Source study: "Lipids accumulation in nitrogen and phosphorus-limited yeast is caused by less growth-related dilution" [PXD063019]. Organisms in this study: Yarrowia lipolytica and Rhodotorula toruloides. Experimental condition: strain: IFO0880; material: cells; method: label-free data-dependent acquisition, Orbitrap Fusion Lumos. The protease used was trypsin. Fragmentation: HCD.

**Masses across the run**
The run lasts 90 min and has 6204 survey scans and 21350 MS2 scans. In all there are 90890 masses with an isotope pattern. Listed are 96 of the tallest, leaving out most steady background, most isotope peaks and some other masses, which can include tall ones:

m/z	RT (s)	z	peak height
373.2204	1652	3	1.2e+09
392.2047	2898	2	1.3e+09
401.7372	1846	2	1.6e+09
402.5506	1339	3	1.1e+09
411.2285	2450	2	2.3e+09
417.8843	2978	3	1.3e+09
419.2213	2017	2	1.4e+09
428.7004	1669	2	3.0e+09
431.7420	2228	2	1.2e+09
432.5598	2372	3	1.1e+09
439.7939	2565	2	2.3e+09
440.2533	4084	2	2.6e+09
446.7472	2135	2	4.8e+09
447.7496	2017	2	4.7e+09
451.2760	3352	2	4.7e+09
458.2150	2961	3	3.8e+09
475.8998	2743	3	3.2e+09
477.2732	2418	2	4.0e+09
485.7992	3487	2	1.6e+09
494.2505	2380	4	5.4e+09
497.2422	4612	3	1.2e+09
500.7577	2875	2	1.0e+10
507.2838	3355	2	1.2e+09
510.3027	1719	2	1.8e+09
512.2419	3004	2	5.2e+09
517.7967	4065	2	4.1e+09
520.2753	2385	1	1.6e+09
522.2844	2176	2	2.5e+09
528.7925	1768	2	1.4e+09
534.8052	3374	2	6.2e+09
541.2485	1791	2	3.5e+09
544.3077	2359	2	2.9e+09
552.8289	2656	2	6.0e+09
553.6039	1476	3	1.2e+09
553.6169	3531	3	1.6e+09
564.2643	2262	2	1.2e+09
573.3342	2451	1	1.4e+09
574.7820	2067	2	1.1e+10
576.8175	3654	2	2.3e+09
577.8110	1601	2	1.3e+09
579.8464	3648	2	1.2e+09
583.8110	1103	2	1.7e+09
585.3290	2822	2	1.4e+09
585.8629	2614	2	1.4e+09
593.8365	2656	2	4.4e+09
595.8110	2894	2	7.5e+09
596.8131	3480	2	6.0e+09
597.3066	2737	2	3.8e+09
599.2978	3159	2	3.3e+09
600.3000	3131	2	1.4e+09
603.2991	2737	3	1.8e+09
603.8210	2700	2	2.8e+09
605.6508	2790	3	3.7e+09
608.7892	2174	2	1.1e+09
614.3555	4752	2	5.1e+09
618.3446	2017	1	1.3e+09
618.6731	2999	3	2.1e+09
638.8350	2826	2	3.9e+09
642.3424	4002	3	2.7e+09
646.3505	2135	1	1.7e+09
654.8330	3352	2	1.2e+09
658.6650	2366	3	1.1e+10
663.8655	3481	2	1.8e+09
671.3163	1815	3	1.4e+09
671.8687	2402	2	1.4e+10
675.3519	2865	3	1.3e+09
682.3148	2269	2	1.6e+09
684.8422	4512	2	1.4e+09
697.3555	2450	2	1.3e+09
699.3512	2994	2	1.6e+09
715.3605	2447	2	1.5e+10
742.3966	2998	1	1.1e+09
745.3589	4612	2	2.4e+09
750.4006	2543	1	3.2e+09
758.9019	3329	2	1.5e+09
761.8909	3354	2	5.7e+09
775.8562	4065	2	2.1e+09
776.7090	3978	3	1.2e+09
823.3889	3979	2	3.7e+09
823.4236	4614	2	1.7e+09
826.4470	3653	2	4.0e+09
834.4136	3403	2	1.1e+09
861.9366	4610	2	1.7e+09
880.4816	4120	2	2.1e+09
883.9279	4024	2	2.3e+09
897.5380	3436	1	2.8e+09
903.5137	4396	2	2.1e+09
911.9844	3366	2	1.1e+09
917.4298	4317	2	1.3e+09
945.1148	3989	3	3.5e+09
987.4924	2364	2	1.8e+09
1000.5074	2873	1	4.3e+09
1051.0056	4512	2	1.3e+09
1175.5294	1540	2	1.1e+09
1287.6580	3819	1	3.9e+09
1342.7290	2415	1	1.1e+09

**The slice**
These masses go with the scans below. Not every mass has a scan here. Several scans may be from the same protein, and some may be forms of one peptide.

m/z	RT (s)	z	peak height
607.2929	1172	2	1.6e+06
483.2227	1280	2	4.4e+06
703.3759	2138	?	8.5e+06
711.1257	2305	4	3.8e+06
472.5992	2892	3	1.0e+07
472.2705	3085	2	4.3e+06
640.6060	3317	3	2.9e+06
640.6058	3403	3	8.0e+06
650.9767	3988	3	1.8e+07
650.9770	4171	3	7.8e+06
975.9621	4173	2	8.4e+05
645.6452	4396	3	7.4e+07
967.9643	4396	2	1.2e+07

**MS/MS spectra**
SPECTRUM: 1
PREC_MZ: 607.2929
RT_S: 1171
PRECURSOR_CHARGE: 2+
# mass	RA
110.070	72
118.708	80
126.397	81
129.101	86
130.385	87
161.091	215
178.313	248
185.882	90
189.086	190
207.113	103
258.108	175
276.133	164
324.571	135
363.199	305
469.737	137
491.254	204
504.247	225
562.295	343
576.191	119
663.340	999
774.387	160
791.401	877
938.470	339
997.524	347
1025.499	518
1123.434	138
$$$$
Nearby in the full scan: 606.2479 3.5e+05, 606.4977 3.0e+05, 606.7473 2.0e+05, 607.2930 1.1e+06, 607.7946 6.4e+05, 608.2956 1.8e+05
Identified fragments: {"a2": 161.091, "b2": 189.086, "b3-18": 258.108, "int(FQ)": 276.133, "y3": 363.199, "y8(2+)": 469.737, "y4": 491.254, "y9-18(2+)": 504.247, "y5": 562.295, "y6": 663.340, "y7": 791.401, "y8": 938.470, "y9": 1025.499}
Putative peptide: TSSFQTAQTSR
Estimated probability: 0.99

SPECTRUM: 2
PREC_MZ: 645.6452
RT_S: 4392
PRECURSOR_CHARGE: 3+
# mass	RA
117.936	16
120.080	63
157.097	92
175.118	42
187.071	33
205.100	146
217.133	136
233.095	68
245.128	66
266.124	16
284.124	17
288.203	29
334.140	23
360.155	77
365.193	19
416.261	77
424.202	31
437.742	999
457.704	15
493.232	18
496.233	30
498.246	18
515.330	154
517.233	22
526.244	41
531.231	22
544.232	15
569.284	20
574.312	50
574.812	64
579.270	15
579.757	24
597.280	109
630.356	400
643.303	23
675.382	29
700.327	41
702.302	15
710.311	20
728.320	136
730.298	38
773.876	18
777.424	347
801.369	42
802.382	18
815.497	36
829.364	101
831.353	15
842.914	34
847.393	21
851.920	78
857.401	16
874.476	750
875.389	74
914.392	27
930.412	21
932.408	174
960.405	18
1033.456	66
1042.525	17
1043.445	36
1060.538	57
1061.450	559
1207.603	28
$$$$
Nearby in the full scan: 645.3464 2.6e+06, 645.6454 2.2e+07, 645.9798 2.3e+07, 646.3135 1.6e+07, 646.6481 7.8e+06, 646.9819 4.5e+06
Identified fragments: {"imm(F)": 120.080, "int(VG)": 157.097, "y1": 175.118, "int(GE)": 187.071, "a2": 205.100, "int(PF-28)": 217.133, "b2": 233.095, "int(PF)": 245.128, "int(GHA)": 266.124, "int(GEP)": 284.124, "y2": 288.203, "int(FGE)": 334.140, "int(PFD)": 360.155, "int(VGHA)": 365.193, "y3": 416.261, "y7(2+)": 437.742, "b9-18(2+)": 457.704, "a5": 498.246, "y4": 515.330, "b5": 526.244, "b10(2+)": 531.231, "a6": 569.284, "b6-18": 579.270, "b11(2+)": 579.757, "b6": 597.280, "y5": 630.356, "a7": 700.327, "b7-18": 710.311, "b7": 728.320, "y13(2+)": 773.876, "y6": 777.424, "y14(2+)": 802.382, "y15-18(2+)": 842.914, "a8": 847.393, "y15(2+)": 851.920, "y7": 874.476, "b8": 875.389, "b9-18": 914.392, "b9": 932.408, "a10": 1033.456, "y9-18": 1042.525, "b10-18": 1043.445, "y9": 1060.538, "b10": 1061.450, "y10": 1207.603}
Putative peptide: TMVGHAMFGEPFDVQLR
Estimated probability: 0.99

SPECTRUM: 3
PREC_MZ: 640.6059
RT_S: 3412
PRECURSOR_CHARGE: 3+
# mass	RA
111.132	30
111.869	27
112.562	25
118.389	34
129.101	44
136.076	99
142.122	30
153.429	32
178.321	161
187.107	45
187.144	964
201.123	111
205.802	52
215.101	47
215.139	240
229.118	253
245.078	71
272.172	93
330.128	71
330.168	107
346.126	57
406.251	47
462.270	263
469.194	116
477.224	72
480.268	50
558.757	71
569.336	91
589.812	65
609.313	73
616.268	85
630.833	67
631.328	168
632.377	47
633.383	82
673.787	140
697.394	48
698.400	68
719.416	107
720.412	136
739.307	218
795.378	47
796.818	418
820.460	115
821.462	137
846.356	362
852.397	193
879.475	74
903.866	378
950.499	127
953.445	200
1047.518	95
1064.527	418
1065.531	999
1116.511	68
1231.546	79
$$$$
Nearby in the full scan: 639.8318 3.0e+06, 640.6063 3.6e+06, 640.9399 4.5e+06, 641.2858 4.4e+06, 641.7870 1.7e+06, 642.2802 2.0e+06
Identified fragments: {"imm(Y)": 136.076, "a2": 201.123, "b2": 229.118, "y2": 272.172, "int(DVD)": 330.128, "y9(2+)": 477.224, "y4": 480.268, "y10(2+)": 558.757, "y5": 609.313, "y11(2+)": 616.268, "y12(2+)": 673.787, "y13(2+)": 739.307, "y7": 795.378, "y14(2+)": 796.818, "y15(2+)": 846.356, "y8": 852.397, "y16(2+)": 903.866, "y9": 953.445, "y10": 1116.511, "y11": 1231.546}
Putative peptide: IDVDMDDYTGGEEHAPR
Estimated probability: 0.99

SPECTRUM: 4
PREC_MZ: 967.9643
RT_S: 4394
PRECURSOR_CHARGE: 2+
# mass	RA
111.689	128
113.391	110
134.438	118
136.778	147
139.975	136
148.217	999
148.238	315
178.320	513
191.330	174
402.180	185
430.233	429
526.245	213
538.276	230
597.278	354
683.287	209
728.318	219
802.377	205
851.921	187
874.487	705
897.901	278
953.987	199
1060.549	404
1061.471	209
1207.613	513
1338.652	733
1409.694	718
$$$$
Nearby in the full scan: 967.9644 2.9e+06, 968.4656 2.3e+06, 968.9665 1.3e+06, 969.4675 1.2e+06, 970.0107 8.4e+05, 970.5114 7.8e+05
The same neutral mass as scan 2, in a different charge state and at about the same time. The peaks in common include that scan's b6, b7, b10, y7, y9, y10, y14(2+) and y15(2+).
Identified fragments: {"b5": 526.245, "b6": 597.278, "b7": 728.318, "y14(2+)": 802.377, "y15(2+)": 851.921, "y7": 874.487, "y9": 1060.549, "b10": 1061.471, "y10": 1207.613, "y11": 1338.652, "y12": 1409.694}
Putative peptide: TMVGHAMFGEPFDVQLR
Estimated probability: 0.90

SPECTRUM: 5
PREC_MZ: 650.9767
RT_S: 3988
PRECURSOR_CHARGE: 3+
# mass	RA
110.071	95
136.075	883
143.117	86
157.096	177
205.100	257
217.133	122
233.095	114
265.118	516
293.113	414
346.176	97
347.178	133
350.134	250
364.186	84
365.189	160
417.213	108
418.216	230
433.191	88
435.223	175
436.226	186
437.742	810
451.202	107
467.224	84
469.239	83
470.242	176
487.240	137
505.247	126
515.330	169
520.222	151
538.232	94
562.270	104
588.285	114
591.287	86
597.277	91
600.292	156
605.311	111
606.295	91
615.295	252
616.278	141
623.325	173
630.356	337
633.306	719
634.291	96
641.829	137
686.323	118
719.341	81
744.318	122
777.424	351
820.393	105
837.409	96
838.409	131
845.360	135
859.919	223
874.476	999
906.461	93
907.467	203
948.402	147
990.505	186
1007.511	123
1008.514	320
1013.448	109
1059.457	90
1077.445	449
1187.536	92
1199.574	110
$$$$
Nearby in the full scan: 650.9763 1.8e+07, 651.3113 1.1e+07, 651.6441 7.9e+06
Compared with scan 4, this peptide measures about 15.99 Da heavier. Shared peaks include scan 4's b6 and y7. Moved by the same mass, divided by the ion's charge: that scan's b7 to 744.318, b10 to 1077.445, y15(2+) to 859.919.
Identified fragments: {"imm(H)": 110.071, "a2": 205.100, "b2": 233.095, "int(VGHA)": 365.189, "y7(2+)": 437.742, "y4": 515.330, "b6": 597.277, "y5": 630.356, "b7": 744.318, "y6": 777.424, "y15(2+)": 859.919, "y7": 874.476, "b9": 948.402, "b10-64": 1013.448, "b10": 1077.445}
Putative peptide: TMVGHAM[Oxidation]FGEPFDVQLR
Estimated probability: 0.99

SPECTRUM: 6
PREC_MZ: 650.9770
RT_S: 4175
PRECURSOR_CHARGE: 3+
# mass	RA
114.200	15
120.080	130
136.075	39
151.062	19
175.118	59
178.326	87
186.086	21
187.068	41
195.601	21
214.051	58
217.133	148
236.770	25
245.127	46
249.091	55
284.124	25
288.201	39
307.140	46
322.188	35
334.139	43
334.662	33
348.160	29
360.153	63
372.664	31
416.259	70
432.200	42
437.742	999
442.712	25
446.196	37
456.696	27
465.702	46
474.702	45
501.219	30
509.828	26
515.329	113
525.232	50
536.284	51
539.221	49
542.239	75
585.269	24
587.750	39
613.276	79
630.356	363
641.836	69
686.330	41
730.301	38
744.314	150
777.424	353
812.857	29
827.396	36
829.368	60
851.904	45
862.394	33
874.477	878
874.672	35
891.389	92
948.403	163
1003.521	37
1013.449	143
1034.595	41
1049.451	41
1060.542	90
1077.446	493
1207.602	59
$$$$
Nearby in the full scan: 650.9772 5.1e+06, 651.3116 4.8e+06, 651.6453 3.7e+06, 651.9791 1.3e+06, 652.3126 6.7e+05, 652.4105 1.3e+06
The same precursor as scan 5, but 3 min later. A modification may sit on another residue here, which would move the fragments between the two sites. The peaks in common include that scan's b7, b9, b10, y4, y5, y6, y7 and y7(2+).
Identified fragments: {"imm(F)": 120.080, "y1": 175.118, "int(PF-28)": 217.133, "int(PF)": 245.127, "b2": 249.091, "int(GEP)": 284.124, "y2": 288.201, "b6(2+)": 307.140, "int(FGE)": 334.139, "b3": 348.160, "int(PFD)": 360.153, "b7(2+)": 372.664, "y3": 416.259, "y7(2+)": 437.742, "b8(2+)": 446.196, "b9-18(2+)": 465.702, "b9(2+)": 474.702, "y4": 515.329, "b10(2+)": 539.221, "b5": 542.239, "b11(2+)": 587.750, "b6": 613.276, "y5": 630.356, "b7": 744.314, "y6": 777.424, "y7": 874.477, "b8": 891.389, "b9": 948.403, "y8": 1003.521, "b10-64": 1013.449, "a10": 1049.451, "y9": 1060.542, "b10": 1077.446, "y10": 1207.602}
Putative peptide: TM[Oxidation]VGHAMFGEPFDVQLR
Estimated probability: 0.99

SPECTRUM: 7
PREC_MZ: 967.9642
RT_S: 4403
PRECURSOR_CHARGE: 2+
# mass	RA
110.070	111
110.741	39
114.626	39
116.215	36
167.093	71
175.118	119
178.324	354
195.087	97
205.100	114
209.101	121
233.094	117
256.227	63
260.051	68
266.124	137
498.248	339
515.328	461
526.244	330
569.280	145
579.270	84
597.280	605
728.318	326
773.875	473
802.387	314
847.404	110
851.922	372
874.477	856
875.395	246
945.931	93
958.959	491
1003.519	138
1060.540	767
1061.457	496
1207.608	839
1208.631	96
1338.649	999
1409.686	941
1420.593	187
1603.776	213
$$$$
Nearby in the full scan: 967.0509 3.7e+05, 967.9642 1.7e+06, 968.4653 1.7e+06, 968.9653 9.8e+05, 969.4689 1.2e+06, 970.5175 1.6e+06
The same neutral mass as scan 2, at another charge and at about the same time. Recurring here: scan 2's y1, y4, y7, y9, y10, y13(2+), y14(2+) and y15(2+).
Identified fragments: {"imm(H)": 110.070, "int(GH-28)": 167.093, "y1": 175.118, "int(GH)": 195.087, "a2": 205.100, "int(HA)": 209.101, "b2": 233.094, "int(GHA)": 266.124, "a5": 498.248, "y4": 515.328, "b5": 526.244, "b6-18": 579.270, "b6": 597.280, "b7": 728.318, "y13(2+)": 773.875, "y14(2+)": 802.387, "y15(2+)": 851.922, "y7": 874.477, "b8": 875.395, "precursor-18(2+)": 958.959, "y8": 1003.519, "y9": 1060.540, "b10": 1061.457, "y10": 1207.608, "y11": 1338.649, "y12": 1409.686, "b13": 1420.593, "y14": 1603.776}
Putative peptide: TMVGHAMFGEPFDVQLR
Estimated probability: 0.99

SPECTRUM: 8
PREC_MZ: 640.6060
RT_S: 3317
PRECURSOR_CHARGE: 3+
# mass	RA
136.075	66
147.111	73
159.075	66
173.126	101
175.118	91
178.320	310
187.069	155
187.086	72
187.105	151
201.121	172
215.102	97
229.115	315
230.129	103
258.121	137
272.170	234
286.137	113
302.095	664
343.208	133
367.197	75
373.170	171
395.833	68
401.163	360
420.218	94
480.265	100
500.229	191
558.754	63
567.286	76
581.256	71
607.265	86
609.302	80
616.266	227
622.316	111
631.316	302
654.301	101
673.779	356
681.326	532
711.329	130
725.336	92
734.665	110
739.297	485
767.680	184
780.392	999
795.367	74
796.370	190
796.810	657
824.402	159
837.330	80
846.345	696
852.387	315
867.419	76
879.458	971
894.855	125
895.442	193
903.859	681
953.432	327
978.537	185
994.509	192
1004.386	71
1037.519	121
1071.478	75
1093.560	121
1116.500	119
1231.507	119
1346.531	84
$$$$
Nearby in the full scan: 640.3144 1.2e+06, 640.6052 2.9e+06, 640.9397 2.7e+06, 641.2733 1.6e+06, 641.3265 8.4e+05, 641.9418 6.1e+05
Same precursor as scan 3, but 2 min earlier. Recurring here: that scan's y10, y10(2+), y11(2+), y12(2+), y13(2+), y14(2+), y15(2+) and y16(2+).
Identified fragments: {"imm(Y)": 136.075, "y1": 175.118, "a2": 201.121, "b2": 229.115, "y2": 272.170, "y3": 343.208, "y4": 480.265, "y10(2+)": 558.754, "y11-18(2+)": 607.265, "y5": 609.302, "y11(2+)": 616.266, "y12(2+)": 673.779, "y13(2+)": 739.297, "y7": 795.367, "y14(2+)": 796.810, "y15(2+)": 846.345, "y8": 852.387, "y16-18(2+)": 894.855, "y16(2+)": 903.859, "y9": 953.432, "y10": 1116.500}
Putative peptide: IDVDMDDYTGGEEHAPR
Estimated probability: 0.99

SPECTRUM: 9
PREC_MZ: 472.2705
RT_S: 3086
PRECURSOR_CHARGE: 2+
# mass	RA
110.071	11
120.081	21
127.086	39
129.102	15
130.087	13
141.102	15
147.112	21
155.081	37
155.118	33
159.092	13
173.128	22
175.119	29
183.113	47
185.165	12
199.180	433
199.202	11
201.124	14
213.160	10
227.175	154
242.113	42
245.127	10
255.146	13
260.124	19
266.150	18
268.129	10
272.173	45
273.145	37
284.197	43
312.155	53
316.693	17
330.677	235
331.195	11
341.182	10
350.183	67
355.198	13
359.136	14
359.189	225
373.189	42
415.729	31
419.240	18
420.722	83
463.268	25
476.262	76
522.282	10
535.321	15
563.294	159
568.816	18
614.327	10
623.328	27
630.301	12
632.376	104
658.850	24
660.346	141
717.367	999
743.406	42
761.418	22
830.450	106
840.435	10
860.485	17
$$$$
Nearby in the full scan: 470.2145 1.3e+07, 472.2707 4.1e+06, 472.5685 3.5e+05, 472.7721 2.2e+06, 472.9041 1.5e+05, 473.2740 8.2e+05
Identified fragments: {"imm(F)": 120.081, "int(GP-28)": 127.086, "int(GP)": 155.081, "y1": 175.119, "a2": 199.180, "b2": 227.175, "int(GPS)": 242.113, "int(FP)": 245.127, "y2-17": 255.146, "y2": 272.173, "y5-18(2+)": 273.145, "b3": 284.197, "y6(2+)": 330.677, "y7-18(2+)": 350.183, "int(LGPS)": 355.198, "y7(2+)": 359.189, "y8(2+)": 415.729, "y3": 419.240, "precursor-18(2+)": 463.268, "y4": 476.262, "y5": 563.294, "y6": 660.346, "y7": 717.367, "y8": 830.450}
Putative peptide: LLGPSGFPR
Estimated probability: 0.99

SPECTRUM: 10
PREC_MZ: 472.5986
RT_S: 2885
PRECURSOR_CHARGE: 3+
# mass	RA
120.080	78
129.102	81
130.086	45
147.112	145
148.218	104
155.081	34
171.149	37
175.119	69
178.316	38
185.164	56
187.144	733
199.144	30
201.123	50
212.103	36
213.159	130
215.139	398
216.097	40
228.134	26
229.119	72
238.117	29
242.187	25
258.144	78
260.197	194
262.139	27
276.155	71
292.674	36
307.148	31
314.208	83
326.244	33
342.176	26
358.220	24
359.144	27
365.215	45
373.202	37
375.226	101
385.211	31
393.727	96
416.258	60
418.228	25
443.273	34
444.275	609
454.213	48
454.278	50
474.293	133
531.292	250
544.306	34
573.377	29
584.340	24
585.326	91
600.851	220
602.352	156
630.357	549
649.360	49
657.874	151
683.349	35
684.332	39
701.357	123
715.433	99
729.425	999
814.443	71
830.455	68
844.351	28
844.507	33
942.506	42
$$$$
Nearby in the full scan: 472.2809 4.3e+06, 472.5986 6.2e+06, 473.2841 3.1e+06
Identified fragments: {"y1-18": 129.102, "y1-17": 130.086, "y1": 147.112, "b2": 216.097, "y2-18": 258.144, "y2": 276.155, "y5-18(2+)": 292.674, "b6-18(2+)": 342.176, "y6(2+)": 358.220, "y3": 375.226, "y4": 474.293, "y9(2+)": 544.306, "y5-18": 584.340, "y5-17": 585.326, "y10(2+)": 600.851, "y5": 602.352, "y11-17(2+)": 649.360, "y11(2+)": 657.874, "b6-18": 683.349, "b6-17": 684.332, "b6": 701.357, "y6": 715.433, "b7": 814.443, "b8": 942.506}
Putative peptide: TNLRDTLQVVEK
Estimated probability: 0.99

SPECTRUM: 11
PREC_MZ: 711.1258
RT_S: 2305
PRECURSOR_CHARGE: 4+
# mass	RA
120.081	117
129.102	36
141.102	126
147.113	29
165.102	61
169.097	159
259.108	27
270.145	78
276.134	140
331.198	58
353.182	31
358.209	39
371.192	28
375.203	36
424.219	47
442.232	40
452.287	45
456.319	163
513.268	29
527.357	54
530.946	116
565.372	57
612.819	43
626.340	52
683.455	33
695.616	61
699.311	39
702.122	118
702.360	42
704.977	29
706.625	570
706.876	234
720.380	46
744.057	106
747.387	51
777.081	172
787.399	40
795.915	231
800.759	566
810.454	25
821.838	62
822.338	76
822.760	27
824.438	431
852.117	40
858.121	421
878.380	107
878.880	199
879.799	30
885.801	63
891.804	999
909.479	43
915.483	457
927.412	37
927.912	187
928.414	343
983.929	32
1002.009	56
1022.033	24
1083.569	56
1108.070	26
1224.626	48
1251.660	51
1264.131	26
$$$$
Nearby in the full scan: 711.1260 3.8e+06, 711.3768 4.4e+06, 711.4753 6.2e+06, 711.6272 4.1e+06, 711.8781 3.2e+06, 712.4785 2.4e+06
Identified fragments: {"y1-18": 129.102, "a2": 141.102, "y1": 147.113, "b2": 169.097, "b3": 270.145, "b4-18": 353.182, "y3": 358.209, "b4": 371.192, "b5-18": 424.219, "b5": 442.232, "b6": 513.268, "y16(3+)": 530.946, "y12(2+)": 612.819, "b13(2+)": 626.340, "precursor-18(4+)": 706.625, "precursor-17(4+)": 706.876, "y21(3+)": 720.380, "y22(3+)": 744.057, "y15(2+)": 747.387, "y23(3+)": 777.081, "y8": 787.399, "y16(2+)": 795.915, "y24(3+)": 800.759, "y25(3+)": 824.438, "y26(3+)": 858.121, "y27(3+)": 891.804, "y28(3+)": 915.483, "y20(2+)": 1002.009, "y12": 1224.626, "b13": 1251.660}
Putative peptide: PATTAAVARPSVEPPATPSPRPSASSPNK
Estimated probability: 0.99

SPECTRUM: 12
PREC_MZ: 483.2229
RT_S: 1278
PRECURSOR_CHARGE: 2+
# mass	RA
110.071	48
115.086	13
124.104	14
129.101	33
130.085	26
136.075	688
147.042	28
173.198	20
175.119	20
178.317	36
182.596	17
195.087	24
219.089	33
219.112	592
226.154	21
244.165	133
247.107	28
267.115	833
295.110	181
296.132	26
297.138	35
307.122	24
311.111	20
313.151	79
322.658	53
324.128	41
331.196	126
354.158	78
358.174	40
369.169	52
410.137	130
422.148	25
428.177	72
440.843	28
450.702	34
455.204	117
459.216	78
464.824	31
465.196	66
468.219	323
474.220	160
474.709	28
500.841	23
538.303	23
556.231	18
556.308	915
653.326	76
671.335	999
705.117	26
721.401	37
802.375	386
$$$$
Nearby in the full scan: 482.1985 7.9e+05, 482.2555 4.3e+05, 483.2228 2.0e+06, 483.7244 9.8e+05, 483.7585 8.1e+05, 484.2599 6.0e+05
Identified fragments: {"y1-18": 129.101, "y1-17": 130.085, "imm(Y)": 136.075, "y2-18": 226.154, "y2": 244.165, "a2": 267.115, "b2": 295.110, "int(PQS)": 313.151, "y3": 331.196, "b3": 410.137, "int(DPQS)": 428.177, "precursor-18(2+)": 474.220, "precursor-17(2+)": 474.709, "y5-18": 538.303, "y5": 556.308, "y6-18": 653.326, "y6": 671.335, "y7": 802.375}
Putative peptide: YMDPQSPK
Estimated probability: 0.99

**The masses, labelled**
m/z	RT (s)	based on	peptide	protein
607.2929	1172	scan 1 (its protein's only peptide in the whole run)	TSSFQTAQTSR	GAF domain-containing protein (A0A0K3CAH2) (rests on one peptide)
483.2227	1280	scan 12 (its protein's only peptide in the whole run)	YMDPQSPK	BY PROTMAP: gi|472580337|gb|EMS18147.1| Zn(2)-C6 fungal-type transcription factor [Rhodosporidium toruloides NP11] gi|647398400|emb|CDR42259.1| RHTO0S06e11804g1_1 [Rhodosporidium toruloides] (A0A0K3CBU6) (rests on one peptide)
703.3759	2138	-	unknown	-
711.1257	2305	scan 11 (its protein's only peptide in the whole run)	PATTAAVARPSVEPPATPSPRPSASSPNK	BY PROTMAP: gi|342319595|gb|EGU11542.1| PTPc [Rhodotorula glutinis ATCC 204091] (A0A0K3CEE8) (rests on one peptide)
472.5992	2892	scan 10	TNLRDTLQVVEK	Chromosome segregation in meiosis protein (A0A0K3CGU7)
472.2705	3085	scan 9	LLGPSGFPR	Chromosome segregation in meiosis protein (A0A0K3CGU7)
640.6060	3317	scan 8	IDVDMDDYTGGEEHAPR	S-methyl-5'-thioadenosine phosphorylase (A0A2T0AH34)
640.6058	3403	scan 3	IDVDMDDYTGGEEHAPR	S-methyl-5'-thioadenosine phosphorylase (A0A2T0AH34)
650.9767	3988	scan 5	TMVGHAM[Oxidation]FGEPFDVQLR	S-methyl-5'-thioadenosine phosphorylase (A0A2T0AH34)
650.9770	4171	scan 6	TM[Oxidation]VGHAMFGEPFDVQLR	S-methyl-5'-thioadenosine phosphorylase (A0A2T0AH34)
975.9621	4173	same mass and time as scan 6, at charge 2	TM[Oxidation]VGHAMFGEPFDVQLR	S-methyl-5'-thioadenosine phosphorylase (A0A2T0AH34)
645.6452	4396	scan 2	TMVGHAMFGEPFDVQLR	S-methyl-5'-thioadenosine phosphorylase (A0A2T0AH34)
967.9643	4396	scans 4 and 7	TMVGHAMFGEPFDVQLR	S-methyl-5'-thioadenosine phosphorylase (A0A2T0AH34)

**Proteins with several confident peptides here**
- Scans 2, 3, 4, 5, 6, 7 and 8: 2 peptides of S-methyl-5'-thioadenosine phosphorylase (AAT19DRAFT_8372, A0A2T0AH34). These scans cover residues 138-154 and 335-351 of its 354 residues.
- Scans 9 and 10: 2 peptides of Chromosome segregation in meiosis protein (FGENESH: predicted gene_7.43, A0A0K3CGU7). These scans cover residues 148-156 and 194-205 of its 363 residues.